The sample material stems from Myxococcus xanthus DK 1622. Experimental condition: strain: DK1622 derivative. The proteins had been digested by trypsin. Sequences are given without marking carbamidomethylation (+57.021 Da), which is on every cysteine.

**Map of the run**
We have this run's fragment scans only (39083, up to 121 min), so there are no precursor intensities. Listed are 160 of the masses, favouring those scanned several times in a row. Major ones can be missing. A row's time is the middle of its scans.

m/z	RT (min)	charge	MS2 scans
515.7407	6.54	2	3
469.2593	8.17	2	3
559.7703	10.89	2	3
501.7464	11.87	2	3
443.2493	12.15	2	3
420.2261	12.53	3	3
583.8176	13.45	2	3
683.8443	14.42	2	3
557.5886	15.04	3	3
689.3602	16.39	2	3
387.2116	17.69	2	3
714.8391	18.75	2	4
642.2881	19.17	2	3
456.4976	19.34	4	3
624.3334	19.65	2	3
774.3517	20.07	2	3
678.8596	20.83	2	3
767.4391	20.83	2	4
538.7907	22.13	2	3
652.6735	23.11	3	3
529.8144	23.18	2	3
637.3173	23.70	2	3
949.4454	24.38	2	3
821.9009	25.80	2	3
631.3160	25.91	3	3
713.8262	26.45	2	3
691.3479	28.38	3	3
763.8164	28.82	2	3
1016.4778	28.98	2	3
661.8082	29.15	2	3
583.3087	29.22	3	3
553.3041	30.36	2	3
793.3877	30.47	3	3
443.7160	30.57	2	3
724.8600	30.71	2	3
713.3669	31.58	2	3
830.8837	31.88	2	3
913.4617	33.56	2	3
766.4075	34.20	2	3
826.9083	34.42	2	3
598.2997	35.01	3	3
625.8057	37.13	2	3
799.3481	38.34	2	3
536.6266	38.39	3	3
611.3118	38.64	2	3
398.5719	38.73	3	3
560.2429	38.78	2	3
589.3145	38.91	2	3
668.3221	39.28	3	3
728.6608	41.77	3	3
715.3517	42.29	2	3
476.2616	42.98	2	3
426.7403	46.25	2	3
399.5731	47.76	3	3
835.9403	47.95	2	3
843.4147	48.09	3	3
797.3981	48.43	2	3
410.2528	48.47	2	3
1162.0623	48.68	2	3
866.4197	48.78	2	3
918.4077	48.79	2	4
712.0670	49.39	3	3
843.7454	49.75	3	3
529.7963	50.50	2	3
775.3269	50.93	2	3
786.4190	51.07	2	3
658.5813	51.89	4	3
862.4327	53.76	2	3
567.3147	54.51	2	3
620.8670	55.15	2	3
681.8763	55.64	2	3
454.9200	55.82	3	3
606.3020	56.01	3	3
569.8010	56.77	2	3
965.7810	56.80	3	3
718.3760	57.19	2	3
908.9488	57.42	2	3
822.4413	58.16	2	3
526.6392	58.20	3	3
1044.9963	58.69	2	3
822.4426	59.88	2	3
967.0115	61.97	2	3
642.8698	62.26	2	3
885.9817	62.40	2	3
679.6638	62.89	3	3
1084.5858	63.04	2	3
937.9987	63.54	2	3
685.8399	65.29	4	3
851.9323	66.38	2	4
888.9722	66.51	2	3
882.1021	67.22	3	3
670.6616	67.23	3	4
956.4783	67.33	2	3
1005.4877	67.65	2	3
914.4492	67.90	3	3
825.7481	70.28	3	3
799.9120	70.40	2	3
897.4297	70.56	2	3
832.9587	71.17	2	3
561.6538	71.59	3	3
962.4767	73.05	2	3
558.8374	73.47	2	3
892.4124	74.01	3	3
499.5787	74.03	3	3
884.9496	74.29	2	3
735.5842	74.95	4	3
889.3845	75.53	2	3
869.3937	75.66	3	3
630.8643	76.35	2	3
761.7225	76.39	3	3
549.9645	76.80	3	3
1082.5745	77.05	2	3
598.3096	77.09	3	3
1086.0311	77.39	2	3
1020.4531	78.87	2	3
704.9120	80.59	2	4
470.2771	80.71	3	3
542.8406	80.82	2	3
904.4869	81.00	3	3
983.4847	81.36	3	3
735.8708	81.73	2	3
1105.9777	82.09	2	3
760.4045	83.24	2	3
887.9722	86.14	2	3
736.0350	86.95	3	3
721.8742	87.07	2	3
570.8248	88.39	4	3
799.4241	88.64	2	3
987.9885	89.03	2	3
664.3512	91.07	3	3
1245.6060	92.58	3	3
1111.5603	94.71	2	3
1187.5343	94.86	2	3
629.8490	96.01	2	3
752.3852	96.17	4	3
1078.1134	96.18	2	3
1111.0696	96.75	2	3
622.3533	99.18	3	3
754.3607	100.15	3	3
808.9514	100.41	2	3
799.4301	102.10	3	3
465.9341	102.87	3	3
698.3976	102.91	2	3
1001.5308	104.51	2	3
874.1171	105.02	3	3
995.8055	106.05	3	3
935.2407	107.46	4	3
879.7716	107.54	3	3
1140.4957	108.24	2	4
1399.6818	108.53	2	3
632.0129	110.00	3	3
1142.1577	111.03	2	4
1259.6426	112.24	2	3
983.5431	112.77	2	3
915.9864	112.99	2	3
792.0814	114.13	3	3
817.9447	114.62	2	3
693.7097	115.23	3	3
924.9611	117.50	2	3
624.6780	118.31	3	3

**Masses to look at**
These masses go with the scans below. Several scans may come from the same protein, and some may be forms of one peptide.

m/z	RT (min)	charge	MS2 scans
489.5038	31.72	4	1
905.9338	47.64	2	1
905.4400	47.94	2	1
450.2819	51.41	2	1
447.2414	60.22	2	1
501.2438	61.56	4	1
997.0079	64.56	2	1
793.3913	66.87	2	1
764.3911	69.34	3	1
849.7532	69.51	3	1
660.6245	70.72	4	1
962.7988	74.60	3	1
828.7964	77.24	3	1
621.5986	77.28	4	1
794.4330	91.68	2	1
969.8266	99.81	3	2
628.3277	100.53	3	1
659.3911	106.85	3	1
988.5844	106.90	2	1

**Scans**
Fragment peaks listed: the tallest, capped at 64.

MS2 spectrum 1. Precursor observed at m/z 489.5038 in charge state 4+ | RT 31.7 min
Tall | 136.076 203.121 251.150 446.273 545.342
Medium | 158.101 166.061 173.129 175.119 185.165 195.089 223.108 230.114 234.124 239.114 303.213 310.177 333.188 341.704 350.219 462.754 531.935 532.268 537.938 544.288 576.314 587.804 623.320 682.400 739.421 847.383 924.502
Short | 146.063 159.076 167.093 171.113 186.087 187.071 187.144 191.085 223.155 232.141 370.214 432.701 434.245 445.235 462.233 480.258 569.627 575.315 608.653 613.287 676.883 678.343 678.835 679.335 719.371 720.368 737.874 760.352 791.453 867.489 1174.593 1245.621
Rank 1: MVLHTQASYGQGHVITGR, confident
Protein: AMP-binding protein (MXAN_0949, Q1DDR3)
Ions assigned: 136.076 [Y immonium]; 159.076 [int. AS]; 167.093 [int. GH-CO]; 175.119 [y1]; 186.087 [int. GQ]; 195.089 [int. GH]; 203.121 [a2]; 223.155 [int. LH-CO]; 230.114 [int. TQ]; 232.141 [y2]; 239.114 [int. HT]; 251.150 [int. LH]; 333.188 [y3]; 341.704 [y6++]; 350.219 [int. VLH]; 370.214 [y7++]; 434.245 [y8++]; 446.273 [y4]; 462.754 [y9++]; 480.258 [int. LHTQ]; 537.938 [y15+++]; 544.288 [y10++]; 545.342 [y5]; 587.804 [y11++]; 608.653 [y17+++]; 623.320 [y12++]; 678.343 [y13-H2O++]; 678.835 [y13-NH3++]; 679.335 [y13-NH3++ isotope]; 682.400 [y6]; 737.874 [y14++]; 739.421 [y7]; 867.489 [y8]; 924.502 [y9]; 1174.593 [y11]; 1245.621 [y12]

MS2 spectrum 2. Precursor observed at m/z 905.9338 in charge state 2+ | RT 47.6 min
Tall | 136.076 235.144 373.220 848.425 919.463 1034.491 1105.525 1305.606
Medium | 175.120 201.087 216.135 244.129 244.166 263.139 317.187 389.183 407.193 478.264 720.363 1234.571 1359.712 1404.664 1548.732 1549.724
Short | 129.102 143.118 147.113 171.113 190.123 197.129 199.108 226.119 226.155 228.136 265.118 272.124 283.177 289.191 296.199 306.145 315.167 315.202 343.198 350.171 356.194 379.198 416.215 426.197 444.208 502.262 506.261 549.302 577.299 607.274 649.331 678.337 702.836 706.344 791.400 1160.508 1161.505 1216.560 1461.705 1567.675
Rank 1: YVSGVAEADAGAAFEPTR, confident
Protein: AMP-binding protein (MXAN_0949, Q1DDR3) (or a close relative)
Ions assigned: 136.076 [Y immonium]; 143.118 [int. VA-CO]; 171.113 [int. VA]; 175.120 [y1]; 199.108 [int. PT]; 201.087 [int. AE]; 226.119 [int. VSG-H2O]; 228.136 [int. GVA]; 235.144 [a2]; 244.129 [int. VSG]; 263.139 [b2]; 272.124 [int. AEA]; 315.167 [int. SGVA]; 343.198 [int. VSGV]; 350.171 [b3]; 356.194 [y3-NH3]; 373.220 [y3]; 379.198 [a4]; 389.183 [b4-H2O]; 407.193 [b4]; 478.264 [a5]; 502.262 [y4]; 506.261 [b5]; 549.302 [a6]; 577.299 [b6]; 649.331 [y5]; 702.836 [y14++]; 706.344 [b7]; 720.363 [y6]; 791.400 [y7]; 848.425 [y8]; 919.463 [y9]; 1034.491 [y10]; 1105.525 [y11]; 1216.560 [y12-H2O]; 1234.571 [y12]; 1305.606 [y13]; 1404.664 [y14]; 1461.705 [y15]; 1548.732 [y16]; 1549.724 [y16 isotope]

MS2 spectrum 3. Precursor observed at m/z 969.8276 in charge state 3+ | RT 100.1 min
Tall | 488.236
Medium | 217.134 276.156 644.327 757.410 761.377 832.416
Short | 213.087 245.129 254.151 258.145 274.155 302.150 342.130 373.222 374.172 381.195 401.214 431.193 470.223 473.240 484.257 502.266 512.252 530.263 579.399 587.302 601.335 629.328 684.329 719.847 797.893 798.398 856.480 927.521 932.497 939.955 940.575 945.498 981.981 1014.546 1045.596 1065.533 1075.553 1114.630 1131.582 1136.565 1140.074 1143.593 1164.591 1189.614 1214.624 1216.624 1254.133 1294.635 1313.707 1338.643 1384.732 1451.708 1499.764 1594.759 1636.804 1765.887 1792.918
Rank 1: VGPFEVESALLEHDAVAESAVIGVPDEK, confident
Protein: AMP-binding protein (MXAN_0949, Q1DDR3)
Ions assigned: 213.087 [int. PD]; 217.134 [int. PF-CO]; 245.129 [int. PF]; 254.151 [b3]; 258.145 [y2-H2O]; 276.156 [y2]; 302.150 [int. GPF]; 342.130 [int. PDE]; 373.222 [a4]; 374.172 [int. PFE]; 401.214 [b4]; 431.193 [int. GPFE]; 470.223 [y4-H2O]; 473.240 [int. PFEV]; 488.236 [y4]; 502.266 [a5]; 512.252 [b5-H2O]; 530.263 [b5]; 587.302 [y5]; 601.335 [a6]; 629.328 [b6]; 644.327 [y6]; 757.410 [y7]; 797.893 [b15++]; 798.398 [b15++ isotope]; 856.480 [y8]; 927.521 [y9]; 981.981 [b19-H2O++]; 1014.546 [y10]; 1075.553 [y21++]; 1140.074 [y22++]; 1143.593 [y11]; 1189.614 [y23++]; 1214.624 [y12]; 1254.133 [y24++]; 1313.707 [y13]; 1384.732 [y14]; 1499.764 [y15]; 1636.804 [y16]

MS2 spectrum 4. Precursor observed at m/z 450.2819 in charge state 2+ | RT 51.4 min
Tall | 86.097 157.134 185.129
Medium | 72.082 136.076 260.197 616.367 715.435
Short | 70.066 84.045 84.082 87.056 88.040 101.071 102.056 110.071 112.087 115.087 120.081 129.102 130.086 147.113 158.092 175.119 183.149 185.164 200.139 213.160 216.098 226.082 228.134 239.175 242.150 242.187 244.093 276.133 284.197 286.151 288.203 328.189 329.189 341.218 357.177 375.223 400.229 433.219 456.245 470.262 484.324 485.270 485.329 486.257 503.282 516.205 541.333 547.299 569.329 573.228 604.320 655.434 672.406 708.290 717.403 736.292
Rank 1: ALVLQDLK, confident
Protein: AMP-binding protein (MXAN_0949, Q1DDR3)
Ions assigned: 72.082 [V immonium]; 84.045 [Q-NH3 immonium]; 84.082 [K-NH3 immonium]; 86.097 [L/I immonium]; 88.040 [D immonium]; 101.071 [Q immonium]; 129.102 [y1-H2O]; 130.086 [y1-NH3]; 147.113 [y1]; 157.134 [a2]; 185.129 [b2]; 185.164 [int. LV-CO]; 213.160 [int. LV]; 216.098 [int. QD-CO]; 242.150 [int. LQ]; 242.187 [y2-H2O]; 244.093 [int. QD]; 260.197 [y2]; 284.197 [b3]; 341.218 [int. VLQ]; 357.177 [int. LQD]; 375.223 [y3]; 456.245 [int. VLQD]; 470.262 [int. LQDL]; 485.270 [y4-H2O]; 486.257 [y4-NH3]; 503.282 [y4]; 616.367 [y5]; 715.435 [y6]
Likely interfering peptide: ALIGFAGPR, 2+, precursor 451.27. Ions: 175.119 [y1]; 400.229 [y4]; 547.299 [y5]; 604.320 [y6]; 717.403 [y7]

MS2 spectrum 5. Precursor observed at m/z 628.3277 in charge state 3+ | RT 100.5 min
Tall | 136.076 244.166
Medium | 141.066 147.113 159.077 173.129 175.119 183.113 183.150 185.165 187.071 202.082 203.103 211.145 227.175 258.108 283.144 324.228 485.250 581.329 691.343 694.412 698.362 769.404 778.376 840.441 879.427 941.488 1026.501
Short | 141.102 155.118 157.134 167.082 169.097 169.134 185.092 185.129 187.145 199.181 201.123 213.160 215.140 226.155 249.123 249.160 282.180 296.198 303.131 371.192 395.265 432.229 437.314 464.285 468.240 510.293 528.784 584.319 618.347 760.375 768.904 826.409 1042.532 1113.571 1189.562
Rank 1: ADAPLLIYFTSGTTGMPK, confident
Protein: AMP-binding protein (MXAN_0949, Q1DDR3)
Ions assigned: 136.076 [Y immonium]; 141.102 [int. AP-CO]; 147.113 [y1]; 159.077 [a2]; 169.097 [int. AP]; 183.150 [int. PL-CO]; 185.092 [int. TT-H2O]; 187.071 [b2]; 199.181 [int. LL-CO]; 203.103 [int. TT]; 211.145 [int. PL]; 226.155 [y2-H2O]; 227.175 [int. LL]; 244.166 [y2]; 249.123 [int. FT]; 258.108 [b3]; 282.180 [int. APL]; 324.228 [int. PLL]; 395.265 [int. APLL]; 432.229 [y4]; 437.314 [int. PLLI]; 468.240 [b5]; 581.329 [b6]; 691.343 [y7]; 694.412 [b7]; 778.376 [y8]; 840.441 [y16-NH3++]; 879.427 [y9]; 1026.501 [y10]; 1189.562 [y11]
Likely interfering peptide: SNTLEDIATTAANVYFR, 3+, precursor 629.31. Ions: 175.119 [y1]; 202.082 [b2]; 303.131 [b3]; 485.250 [y3]; 584.319 [y4]; 698.362 [y5]; 769.404 [y6]; 941.488 [y8]; 1042.532 [y9]; 1113.571 [y10]

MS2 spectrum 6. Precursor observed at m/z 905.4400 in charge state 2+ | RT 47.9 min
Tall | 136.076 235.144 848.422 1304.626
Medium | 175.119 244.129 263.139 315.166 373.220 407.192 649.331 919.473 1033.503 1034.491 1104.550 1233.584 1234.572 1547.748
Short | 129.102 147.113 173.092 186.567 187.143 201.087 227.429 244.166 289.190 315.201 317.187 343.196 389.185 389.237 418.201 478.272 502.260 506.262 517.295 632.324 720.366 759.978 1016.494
Rank 1: YVSGVAEANAGAAFEPTR, confident
Protein: AMP-binding protein (MXAN_0949, Q1DDR3)
Ions assigned: 136.076 [Y immonium]; 173.092 [int. AE-CO]; 175.119 [y1]; 201.087 [int. AE]; 235.144 [a2]; 244.129 [int. VSG]; 263.139 [b2]; 315.166 [int. SGVA]; 343.196 [int. VSGV]; 373.220 [y3]; 389.185 [b4-H2O]; 407.192 [b4]; 502.260 [y4]; 506.262 [b5]; 649.331 [y5]; 720.366 [y6]; 848.422 [y8]; 919.473 [y9]; 1016.494 [y10-NH3]; 1033.503 [y10]; 1104.550 [y11]; 1233.584 [y12]; 1304.626 [y13]; 1547.748 [y16]

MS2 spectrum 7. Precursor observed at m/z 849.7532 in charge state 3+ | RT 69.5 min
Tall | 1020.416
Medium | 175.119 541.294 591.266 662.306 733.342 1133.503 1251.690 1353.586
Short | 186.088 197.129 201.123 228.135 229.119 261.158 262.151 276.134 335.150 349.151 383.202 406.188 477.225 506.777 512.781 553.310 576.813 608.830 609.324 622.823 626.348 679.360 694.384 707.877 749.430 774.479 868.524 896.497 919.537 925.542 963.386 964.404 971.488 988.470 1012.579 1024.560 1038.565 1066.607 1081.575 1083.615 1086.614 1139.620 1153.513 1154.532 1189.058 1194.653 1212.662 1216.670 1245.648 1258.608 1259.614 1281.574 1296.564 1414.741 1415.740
Rank 1: VAPERPVGLFQGYLGDDAANAACR, confident
Protein: AMP-binding protein (MXAN_0949, Q1DDR3)
Ions assigned: 175.119 [y1]; 186.088 [int. QG]; 197.129 [int. PV]; 261.158 [int. LF]; 276.134 [int. FQ]; 335.150 [y2]; 349.151 [int. QGY]; 383.202 [int. PER]; 406.188 [y3]; 477.225 [y4]; 553.310 [b5]; 591.266 [y5]; 626.348 [b12++]; 662.306 [y6]; 707.877 [b13++]; 733.342 [y7]; 749.430 [b7]; 919.537 [b9]; 963.386 [y9]; 1020.416 [y10]; 1066.607 [b10]; 1133.503 [y11]; 1194.653 [b11]; 1251.690 [b12]; 1296.564 [y12]; 1353.586 [y13]; 1414.741 [b13]; 1415.740 [b13 isotope]

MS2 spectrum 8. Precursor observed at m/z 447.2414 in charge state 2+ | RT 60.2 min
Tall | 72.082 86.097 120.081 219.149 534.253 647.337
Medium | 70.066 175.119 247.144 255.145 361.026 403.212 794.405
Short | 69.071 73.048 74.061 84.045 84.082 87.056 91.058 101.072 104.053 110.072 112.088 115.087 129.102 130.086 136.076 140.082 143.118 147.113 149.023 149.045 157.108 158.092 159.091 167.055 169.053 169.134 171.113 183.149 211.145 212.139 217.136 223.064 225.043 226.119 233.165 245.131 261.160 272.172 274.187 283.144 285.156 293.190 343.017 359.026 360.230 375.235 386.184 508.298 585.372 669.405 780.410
Rank 1: VFIMMPR, confident
Protein: AMP-binding protein (MXAN_0949, Q1DDR3)
Ions assigned: 70.066 [P immonium]; 72.082 [V immonium]; 86.097 [L/I immonium]; 104.053 [M immonium]; 112.088 [R-NH3 immonium]; 120.081 [F immonium]; 157.108 [y1-H2O]; 158.092 [y1-NH3]; 175.119 [y1]; 217.136 [int. IM-CO]; 219.149 [a2]; 233.165 [int. FI-CO]; 245.131 [int. IM]; 247.144 [b2]; 255.145 [y2-NH3]; 261.160 [int. FI]; 272.172 [y2]; 360.230 [b3]; 386.184 [y3-NH3]; 403.212 [y3]; 534.253 [y4]; 647.337 [y5]; 794.405 [y6]

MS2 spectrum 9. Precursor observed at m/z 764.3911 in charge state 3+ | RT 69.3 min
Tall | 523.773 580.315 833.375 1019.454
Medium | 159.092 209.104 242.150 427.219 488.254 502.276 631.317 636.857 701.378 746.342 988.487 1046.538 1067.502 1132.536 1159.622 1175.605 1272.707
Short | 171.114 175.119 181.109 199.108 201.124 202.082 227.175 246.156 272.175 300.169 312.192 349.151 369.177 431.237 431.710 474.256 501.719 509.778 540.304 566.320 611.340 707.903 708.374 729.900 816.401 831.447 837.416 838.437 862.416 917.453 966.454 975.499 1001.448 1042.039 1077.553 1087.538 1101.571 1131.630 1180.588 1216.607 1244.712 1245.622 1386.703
Rank 1: HAAERPEALALLWSDEAGQAR, confident
Protein: AMP-binding protein (MXAN_0949, Q1DDR3)
Ions assigned: 159.092 [W immonium]; 175.119 [y1]; 181.109 [a2]; 209.104 [b2]; 227.175 [int. LL]; 246.156 [y2]; 272.175 [int. LW-CO]; 300.169 [int. LW]; 431.237 [y4]; 431.710 [b8++]; 488.254 [b9++]; 501.719 [y9-NH3++]; 502.276 [y5]; 523.773 [b10++]; 580.315 [b11++]; 631.317 [y6]; 636.857 [b12++]; 729.900 [b13++]; 746.342 [y7]; 833.375 [y8]; 862.416 [b8]; 975.499 [b9]; 1001.448 [y9-H2O]; 1019.454 [y9]; 1042.039 [y19++]; 1046.538 [b10]; 1077.553 [y20++]; 1131.630 [a11]; 1132.536 [y10]; 1159.622 [b11]; 1244.712 [a12]; 1245.622 [y11]; 1272.707 [b12]

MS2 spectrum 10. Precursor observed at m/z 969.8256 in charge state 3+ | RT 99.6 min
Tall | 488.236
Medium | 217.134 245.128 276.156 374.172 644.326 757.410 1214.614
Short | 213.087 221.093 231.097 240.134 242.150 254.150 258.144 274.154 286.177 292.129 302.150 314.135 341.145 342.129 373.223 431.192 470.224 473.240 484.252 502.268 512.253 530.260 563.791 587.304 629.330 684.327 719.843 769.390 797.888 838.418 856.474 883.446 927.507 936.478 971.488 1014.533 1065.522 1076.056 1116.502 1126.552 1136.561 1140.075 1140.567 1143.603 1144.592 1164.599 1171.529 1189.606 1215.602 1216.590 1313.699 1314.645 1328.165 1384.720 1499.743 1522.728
Same precursor as scan 3. The peaks in common include that scan's y10, y11, y12, y13, y14, y15, y22++ and y23++.
Rank 1: VGPFEVESALLEHDAVAESAVIGVPDEK, confident
Protein: AMP-binding protein (MXAN_0949, Q1DDR3)
Ions assigned: 213.087 [int. PD]; 217.134 [int. PF-CO]; 242.150 [int. AVA]; 245.128 [int. PF]; 254.150 [b3]; 258.144 [y2-H2O]; 276.156 [y2]; 302.150 [int. GPF]; 342.129 [int. PDE]; 374.172 [int. PFE]; 431.192 [int. GPFE]; 470.224 [y4-H2O]; 473.240 [int. PFEV]; 488.236 [y4]; 502.268 [a5]; 512.253 [b5-H2O]; 530.260 [b5]; 563.791 [y11-NH3++]; 587.304 [y5]; 629.330 [b6]; 644.326 [y6]; 757.410 [y7]; 797.888 [b15++]; 838.418 [b16-H2O++]; 856.474 [y8]; 883.446 [y17++]; 927.507 [y9]; 1014.533 [y10]; 1126.552 [y11-NH3]; 1140.075 [y22++]; 1143.603 [y11]; 1189.606 [y23++]; 1214.614 [y12]; 1313.699 [y13]; 1384.720 [y14]; 1499.743 [y15]

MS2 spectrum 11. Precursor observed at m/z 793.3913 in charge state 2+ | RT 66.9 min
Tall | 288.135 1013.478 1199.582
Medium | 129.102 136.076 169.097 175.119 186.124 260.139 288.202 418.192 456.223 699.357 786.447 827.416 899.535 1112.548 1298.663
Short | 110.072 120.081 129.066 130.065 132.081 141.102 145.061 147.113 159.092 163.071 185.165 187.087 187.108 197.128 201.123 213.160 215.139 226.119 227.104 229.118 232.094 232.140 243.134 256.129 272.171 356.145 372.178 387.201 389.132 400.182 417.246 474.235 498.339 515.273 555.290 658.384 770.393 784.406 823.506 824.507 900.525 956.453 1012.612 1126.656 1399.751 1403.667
Rank 1: TWVSVGEGAPSPWGR, confident
Protein: AMP-binding protein (MXAN_0949, Q1DDR3)
Ions assigned: 129.066 [int. GA]; 141.102 [int. AP-CO]; 159.092 [W immonium]; 169.097 [int. AP]; 175.119 [y1]; 187.108 [int. VS]; 226.119 [int. GAP]; 232.140 [y2]; 256.129 [int. APS]; 260.139 [a2]; 288.135 [b2]; 387.201 [b3]; 456.223 [b4-H2O]; 474.235 [b4]; 515.273 [y4]; 555.290 [b5-H2O]; 699.357 [y6]; 770.393 [y7]; 827.416 [y8]; 956.453 [y9]; 1013.478 [y10]; 1112.548 [y11]; 1199.582 [y12]
Likely interfering peptide: GKTGDNLLQQLELR, 2+, precursor 792.94. Ions: 186.124 [b2]; 288.202 [y2]; 417.246 [y3]; 658.384 [y5]; 786.447 [y6]; 899.535 [y7]; 1012.612 [y8]; 1126.656 [y9]; 1399.751 [y12]

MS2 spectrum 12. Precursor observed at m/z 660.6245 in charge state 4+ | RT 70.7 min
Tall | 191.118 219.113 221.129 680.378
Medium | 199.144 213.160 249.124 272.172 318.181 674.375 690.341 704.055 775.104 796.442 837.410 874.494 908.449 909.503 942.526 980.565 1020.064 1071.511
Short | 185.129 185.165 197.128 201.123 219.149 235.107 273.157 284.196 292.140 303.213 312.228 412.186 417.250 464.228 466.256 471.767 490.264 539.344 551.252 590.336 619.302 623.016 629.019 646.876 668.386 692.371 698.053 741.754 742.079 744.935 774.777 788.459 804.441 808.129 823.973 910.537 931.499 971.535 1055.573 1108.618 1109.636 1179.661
Rank 1: AFVVLAPGHTASPVLAQALQEHVKR, confident
Protein: AMP-binding protein (MXAN_0949, Q1DDR3)
Ions assigned: 185.129 [int. LA]; 185.165 [int. VL-CO]; 191.118 [a2]; 197.128 [int. PV]; 199.144 [int. VV]; 213.160 [int. VL]; 219.113 [b2]; 284.196 [int. VLA]; 292.140 [int. PGH]; 303.213 [y2]; 312.228 [int. VVL]; 318.181 [b3]; 417.250 [b4]; 464.228 [int. PGHTA]; 539.344 [y4]; 590.336 [y10++]; 629.019 [y17+++]; 646.876 [y11++]; 668.386 [y5]; 674.375 [b14++]; 680.378 [y19+++]; 704.055 [y20+++]; 741.754 [y21+++]; 744.935 [y13++]; 774.777 [y22+++]; 775.104 [y22+++ isotope]; 788.459 [y14++]; 796.442 [y6]; 823.973 [y15++]; 874.494 [y16++]; 971.535 [y18++]; 980.565 [y8]; 1020.064 [y19++]; 1055.573 [y20++]; 1108.618 [y9]; 1179.661 [y10]

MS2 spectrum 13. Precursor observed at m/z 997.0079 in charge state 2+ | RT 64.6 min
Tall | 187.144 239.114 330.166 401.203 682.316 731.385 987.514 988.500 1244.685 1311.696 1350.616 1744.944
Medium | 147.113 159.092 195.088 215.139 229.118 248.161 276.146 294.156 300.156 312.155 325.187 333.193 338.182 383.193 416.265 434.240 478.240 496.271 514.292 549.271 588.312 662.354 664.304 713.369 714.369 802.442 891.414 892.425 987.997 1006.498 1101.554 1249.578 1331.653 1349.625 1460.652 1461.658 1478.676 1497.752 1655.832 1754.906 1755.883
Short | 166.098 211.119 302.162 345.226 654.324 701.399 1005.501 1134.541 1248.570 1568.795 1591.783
Rank 1: HTVSAGEPLNPEVIDTWK, confident
Protein: AMP-binding protein (MXAN_0949, Q1DDR3)
Ions assigned: 147.113 [y1]; 159.092 [W immonium]; 211.119 [a2]; 229.118 [int. EV]; 239.114 [b2]; 312.155 [int. IDT-H2O]; 325.187 [int. PLN]; 330.166 [int. IDT]; 333.193 [y2]; 338.182 [b3]; 434.240 [y3]; 478.240 [b5-H2O]; 549.271 [y4]; 654.324 [a7]; 662.354 [y5]; 664.304 [b7-H2O]; 682.316 [b7]; 714.369 [b14-NH3++]; 987.514 [y8]; 987.997 [precursor-H2O++]; 988.500 [precursor-NH3++]; 1006.498 [b10]; 1101.554 [y9]; 1311.696 [y11]; 1331.653 [b13]; 1497.752 [y13]; 1568.795 [y14]; 1655.832 [y15]; 1754.906 [y16]

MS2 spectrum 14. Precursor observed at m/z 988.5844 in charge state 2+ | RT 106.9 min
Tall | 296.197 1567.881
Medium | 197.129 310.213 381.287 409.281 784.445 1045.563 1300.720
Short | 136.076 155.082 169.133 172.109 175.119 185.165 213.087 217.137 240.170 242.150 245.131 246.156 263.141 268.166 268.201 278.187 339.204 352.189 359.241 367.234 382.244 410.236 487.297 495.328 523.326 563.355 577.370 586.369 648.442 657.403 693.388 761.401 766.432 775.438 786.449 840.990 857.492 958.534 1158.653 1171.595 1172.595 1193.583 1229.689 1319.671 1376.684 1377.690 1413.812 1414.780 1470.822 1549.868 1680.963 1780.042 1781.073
Rank 1: VPVIPGIAALSTAEAVQLAR, confident
Protein: Dihydrodipicolinate synthase family protein (MXAN_6203, Q1CZ39)
Ions assigned: 155.082 [int. PG]; 169.133 [a2]; 175.119 [y1]; 197.129 [b2]; 242.150 [int. QL]; 246.156 [y2]; 268.166 [int. IPG]; 268.201 [a3]; 278.187 [b3-H2O]; 296.197 [b3]; 310.213 [int. PVI]; 339.204 [int. PGIA]; 359.241 [y3]; 367.234 [int. VIPG]; 381.287 [a4]; 409.281 [b4]; 487.297 [y4]; 523.326 [int. PGIAAL]; 563.355 [b6]; 577.370 [int. PVIPGI]; 586.369 [y5]; 657.403 [y6]; 775.438 [y16-H2O++]; 784.445 [y16++]; 786.449 [y7]; 840.990 [y17++]; 857.492 [y8]; 958.534 [y9]; 1045.563 [y10]; 1158.653 [y11]; 1229.689 [y12]; 1300.720 [y13]; 1413.812 [y14]; 1470.822 [y15]; 1549.868 [y16-H2O]; 1567.881 [y16]; 1680.963 [y17]; 1780.042 [y18]

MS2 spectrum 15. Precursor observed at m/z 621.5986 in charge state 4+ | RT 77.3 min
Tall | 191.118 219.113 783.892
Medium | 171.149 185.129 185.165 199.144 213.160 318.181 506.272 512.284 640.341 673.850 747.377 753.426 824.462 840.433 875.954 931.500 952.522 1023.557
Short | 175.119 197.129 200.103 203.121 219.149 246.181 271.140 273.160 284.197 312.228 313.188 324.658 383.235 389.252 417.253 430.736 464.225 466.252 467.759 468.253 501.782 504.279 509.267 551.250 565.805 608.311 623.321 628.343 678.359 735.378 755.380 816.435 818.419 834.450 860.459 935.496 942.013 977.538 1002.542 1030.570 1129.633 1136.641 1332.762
Relative to scan 12, this peptide measures about 156.10 Da lighter. Shared peaks include that scan's b2, b3 and b4. Moved by the same mass: that scan's y5 to 512.284 (y4 here), y6 to 640.341 (y5 here), y8 to 824.462 (y7 here), y9 to 952.522 (y8 here), y10 to 1023.557 (y9 here).
Rank 1: AFVVLAPGHTASPVLAQALQEHVK, confident
Protein: AMP-binding protein (MXAN_0949, Q1DDR3)
Ions assigned: 171.149 [int. VV-CO]; 185.129 [int. LA]; 185.165 [int. VL-CO]; 191.118 [a2]; 197.129 [int. PV]; 199.144 [int. VV]; 200.103 [int. AQ]; 213.160 [int. VL]; 219.113 [b2]; 246.181 [y2]; 271.140 [int. AQA]; 284.197 [int. VLA]; 312.228 [int. VVL]; 313.188 [int. LAQ]; 318.181 [b3]; 389.252 [a4]; 417.253 [b4]; 464.225 [int. PGHTA]; 467.759 [y8-H2O++]; 468.253 [y8-NH3++]; 512.284 [y4]; 623.321 [y5-NH3]; 628.343 [y18+++]; 640.341 [y5]; 753.426 [y6]; 824.462 [y7]; 935.496 [y8-NH3]; 942.013 [y18++]; 952.522 [y8]; 977.538 [y19++]; 1023.557 [y9]; 1136.641 [y10]; 1332.762 [y12]

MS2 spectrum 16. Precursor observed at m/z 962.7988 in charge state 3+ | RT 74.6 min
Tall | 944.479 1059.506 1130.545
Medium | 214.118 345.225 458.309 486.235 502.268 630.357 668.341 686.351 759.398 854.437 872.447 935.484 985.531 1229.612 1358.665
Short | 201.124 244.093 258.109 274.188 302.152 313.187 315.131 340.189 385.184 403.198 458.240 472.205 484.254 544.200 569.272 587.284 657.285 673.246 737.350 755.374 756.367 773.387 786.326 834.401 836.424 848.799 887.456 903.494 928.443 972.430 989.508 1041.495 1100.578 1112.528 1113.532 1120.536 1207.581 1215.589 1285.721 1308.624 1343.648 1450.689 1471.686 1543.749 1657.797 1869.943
Rank 1: PSPGFTVSVIDDQGQEVADGQEGDIAVR, confident
Protein: AMP-binding protein (MXAN_0949, Q1DDR3)
Ions assigned: 201.124 [int. TV]; 244.093 [int. DQ]; 258.109 [int. QE]; 274.188 [y2]; 302.152 [int. PGF]; 315.131 [int. GQE]; 345.225 [y3]; 403.198 [int. PGFT]; 458.240 [a5]; 458.309 [y4]; 472.205 [int. IDDQ]; 486.235 [b5]; 502.268 [int. PGFTV]; 569.272 [b6-H2O]; 587.284 [b6]; 630.357 [y6]; 668.341 [b7-H2O]; 686.351 [b7]; 755.374 [b8-H2O]; 759.398 [y7]; 773.387 [b8]; 854.437 [b9-H2O]; 872.447 [b9]; 887.456 [y8]; 944.479 [y9]; 985.531 [b10]; 1041.495 [y10-H2O]; 1059.506 [y10]; 1112.528 [y11-H2O]; 1113.532 [y11-H2O isotope]; 1130.545 [y11]; 1215.589 [b12]; 1229.612 [y12]; 1343.648 [b13]; 1358.665 [y13]

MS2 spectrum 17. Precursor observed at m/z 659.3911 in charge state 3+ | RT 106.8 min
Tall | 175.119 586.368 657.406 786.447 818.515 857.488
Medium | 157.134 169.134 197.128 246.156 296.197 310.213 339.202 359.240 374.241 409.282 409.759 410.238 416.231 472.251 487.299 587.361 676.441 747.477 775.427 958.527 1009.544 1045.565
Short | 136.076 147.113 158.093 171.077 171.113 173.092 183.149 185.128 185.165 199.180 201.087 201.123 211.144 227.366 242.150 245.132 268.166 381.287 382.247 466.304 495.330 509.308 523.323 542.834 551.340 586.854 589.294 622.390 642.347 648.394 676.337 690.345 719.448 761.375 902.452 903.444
Same neutral mass as scan 14, at another charge and at about the same time. Shared peaks include that scan's y3, y4, y5, y6, y7, y8, y9 and y10.
Rank 1: VPVIPGIAALSTAEAVQLAR, confident
Protein: Dihydrodipicolinate synthase family protein (MXAN_6203, Q1CZ39)
Ions assigned: 157.134 [int. IA-CO]; 158.093 [y1-NH3]; 169.134 [a2]; 171.113 [int. GI]; 173.092 [int. TA]; 175.119 [y1]; 183.149 [int. IP-CO]; 185.128 [int. IA]; 197.128 [b2]; 201.087 [int. AE]; 201.123 [int. LS]; 211.144 [int. IP]; 242.150 [int. QL]; 246.156 [y2]; 268.166 [int. IPG]; 296.197 [b3]; 310.213 [int. PVI]; 339.202 [int. PGIA]; 359.240 [y3]; 381.287 [a4]; 409.282 [b4]; 410.238 [int. PGIAA]; 487.299 [y4]; 523.323 [int. PGIAAL]; 586.368 [y5]; 642.347 [y13-NH3++]; 657.406 [y6]; 676.441 [b7]; 747.477 [b8]; 786.447 [y7]; 818.515 [b9]; 857.488 [y8]; 958.527 [y9]; 1045.565 [y10]

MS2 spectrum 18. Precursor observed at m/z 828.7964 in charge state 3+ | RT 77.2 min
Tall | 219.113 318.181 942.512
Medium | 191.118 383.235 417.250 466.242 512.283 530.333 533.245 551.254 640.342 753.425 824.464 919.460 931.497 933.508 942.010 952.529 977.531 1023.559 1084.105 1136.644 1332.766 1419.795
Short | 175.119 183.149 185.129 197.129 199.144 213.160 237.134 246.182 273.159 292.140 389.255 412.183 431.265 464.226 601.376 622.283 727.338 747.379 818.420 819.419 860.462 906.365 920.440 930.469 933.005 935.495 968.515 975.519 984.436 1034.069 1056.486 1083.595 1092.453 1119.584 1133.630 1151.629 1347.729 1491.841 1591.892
Rank 1: AFVVLAPGHTASPVLAQALQEHVK with an M+1 precursor, confident
Protein: AMP-binding protein (MXAN_0949, Q1DDR3)
Ions assigned: 185.129 [int. LA]; 191.118 [a2]; 197.129 [int. PV]; 199.144 [int. VV]; 213.160 [int. VL]; 219.113 [b2]; 237.134 [int. HV]; 246.182 [y2]; 292.140 [int. PGH]; 318.181 [b3]; 389.255 [a4]; 417.250 [b4]; 464.226 [int. PGHTA]; 512.283 [y4]; 530.333 [b5]; 551.254 [int. PGHTAS]; 601.376 [b6]; 640.342 [y5]; 753.425 [y6]; 824.464 [y7]; 933.005 [y18-H2O++]; 933.508 [y18-H2O++ isotope]; 935.495 [y8-NH3]; 942.010 [y18++]; 942.512 [y18++ isotope]; 952.529 [y8]; 968.515 [y19-H2O++]; 977.531 [y19++]; 1023.559 [y9]; 1034.069 [y20++]; 1136.644 [y10]; 1151.629 [b12]; 1332.766 [y12]; 1419.795 [y13]; 1591.892 [y15]

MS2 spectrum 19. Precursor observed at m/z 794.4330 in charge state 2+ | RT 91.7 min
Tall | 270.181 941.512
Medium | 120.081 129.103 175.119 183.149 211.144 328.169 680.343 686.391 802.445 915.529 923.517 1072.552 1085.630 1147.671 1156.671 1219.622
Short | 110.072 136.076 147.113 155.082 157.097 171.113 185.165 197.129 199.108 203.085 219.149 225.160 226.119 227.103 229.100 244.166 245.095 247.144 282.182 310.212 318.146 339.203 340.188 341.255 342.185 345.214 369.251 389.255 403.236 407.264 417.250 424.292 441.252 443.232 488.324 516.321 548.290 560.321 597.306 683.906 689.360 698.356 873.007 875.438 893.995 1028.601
Rank 1: VGIVFMPGTPMLTPK, confident
Protein: AMP-binding protein (MXAN_0949, Q1DDR3)
Ions assigned: 120.081 [F immonium]; 129.103 [a2]; 147.113 [y1]; 157.097 [b2]; 244.166 [y2]; 270.181 [b3]; 341.255 [a4]; 342.185 [int. PML]; 345.214 [y3]; 369.251 [b4]; 417.250 [int. GIVF]; 443.232 [int. TPML]; 488.324 [a5]; 516.321 [b5]; 597.306 [int. PGTPML]; 686.391 [y6]; 941.512 [y9]; 1072.552 [y10]; 1219.622 [y11]

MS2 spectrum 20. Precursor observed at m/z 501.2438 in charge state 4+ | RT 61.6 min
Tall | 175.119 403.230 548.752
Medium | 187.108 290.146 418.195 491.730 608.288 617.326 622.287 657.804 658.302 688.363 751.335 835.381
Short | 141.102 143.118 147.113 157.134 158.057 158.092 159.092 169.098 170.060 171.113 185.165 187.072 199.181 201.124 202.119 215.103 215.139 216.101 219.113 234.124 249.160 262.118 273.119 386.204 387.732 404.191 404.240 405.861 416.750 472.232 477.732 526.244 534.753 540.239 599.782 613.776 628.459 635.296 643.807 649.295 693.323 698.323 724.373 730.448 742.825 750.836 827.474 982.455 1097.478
Rank 1: WERPEHFNFAADVIDR, confident
Protein: AMP-binding protein (MXAN_0949, Q1DDR3)
Ions assigned: 158.092 [y1-NH3]; 159.092 [W immonium]; 175.119 [y1]; 187.072 [int. AD]; 187.108 [int. DV-CO]; 202.119 [y3++]; 215.103 [int. DV]; 219.113 [int. FA]; 234.124 [int. FN-CO]; 262.118 [int. FN]; 273.119 [y2-NH3]; 290.146 [y2]; 386.204 [y3-NH3]; 403.230 [y3]; 404.191 [int. NFAA]; 418.195 [b6++]; 472.232 [b3]; 491.730 [b7++]; 540.239 [b8-NH3++]; 548.752 [b8++]; 613.776 [b9-NH3++]; 617.326 [y5]; 622.287 [b9++]; 649.295 [b10-NH3++]; 657.804 [b10++]; 658.302 [b10++ isotope]; 688.363 [y6]; 693.323 [b11++]; 698.323 [b5]; 750.836 [b12++]; 751.335 [b12++ isotope]; 835.381 [b6]; 982.455 [b7]

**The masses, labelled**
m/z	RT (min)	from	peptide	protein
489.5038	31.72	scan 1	MVLHTQASYGQGHVITGR	AMP-binding protein (Q1DDR3)
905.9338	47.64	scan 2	YVSGVAEADAGAAFEPTR	AMP-binding protein (Q1DDR3) (or a close relative)
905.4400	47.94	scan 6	YVSGVAEANAGAAFEPTR	AMP-binding protein (Q1DDR3)
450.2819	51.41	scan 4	ALVLQDLK	AMP-binding protein (Q1DDR3)
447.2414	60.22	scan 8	VFIMMPR	AMP-binding protein (Q1DDR3)
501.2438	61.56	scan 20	WERPEHFNFAADVIDR	AMP-binding protein (Q1DDR3)
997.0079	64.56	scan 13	HTVSAGEPLNPEVIDTWK	AMP-binding protein (Q1DDR3)
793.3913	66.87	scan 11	TWVSVGEGAPSPWGR	AMP-binding protein (Q1DDR3)
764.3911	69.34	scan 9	HAAERPEALALLWSDEAGQAR	AMP-binding protein (Q1DDR3)
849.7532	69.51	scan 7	VAPERPVGLFQGYLGDDAANAACR	AMP-binding protein (Q1DDR3)
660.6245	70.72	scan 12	AFVVLAPGHTASPVLAQALQEHVKR	AMP-binding protein (Q1DDR3)
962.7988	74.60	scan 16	PSPGFTVSVIDDQGQEVADGQEGDIAVR	AMP-binding protein (Q1DDR3)
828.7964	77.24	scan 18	AFVVLAPGHTASPVLAQALQEHVK with an M+1 precursor	AMP-binding protein (Q1DDR3)
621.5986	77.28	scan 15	AFVVLAPGHTASPVLAQALQEHVK	AMP-binding protein (Q1DDR3)
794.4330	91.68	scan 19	VGIVFMPGTPMLTPK	AMP-binding protein (Q1DDR3)
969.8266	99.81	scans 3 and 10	VGPFEVESALLEHDAVAESAVIGVPDEK	AMP-binding protein (Q1DDR3)
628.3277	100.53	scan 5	ADAPLLIYFTSGTTGMPK	AMP-binding protein (Q1DDR3)
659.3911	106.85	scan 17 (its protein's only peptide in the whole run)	VPVIPGIAALSTAEAVQLAR	Dihydrodipicolinate synthase family protein (Q1CZ39) (rests on one peptide)
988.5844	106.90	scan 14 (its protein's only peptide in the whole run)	VPVIPGIAALSTAEAVQLAR	Dihydrodipicolinate synthase family protein (Q1CZ39) (rests on one peptide)

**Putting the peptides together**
- Scans 1, 2, 3, 4, 5, 6, 7, 8, 9, 10, 11, 12, 13, 15, 16, 18, 19 and 20: 16 peptides of AMP-binding protein (MXAN_0949, Q1DDR3). These scans cover residues 31-67, 96-102, 116-130, 166-234, 306-313, 322-339, 375-426, 462-489 and 496-520 of its 555 residues. 1 of the peptides could also come from a close relative.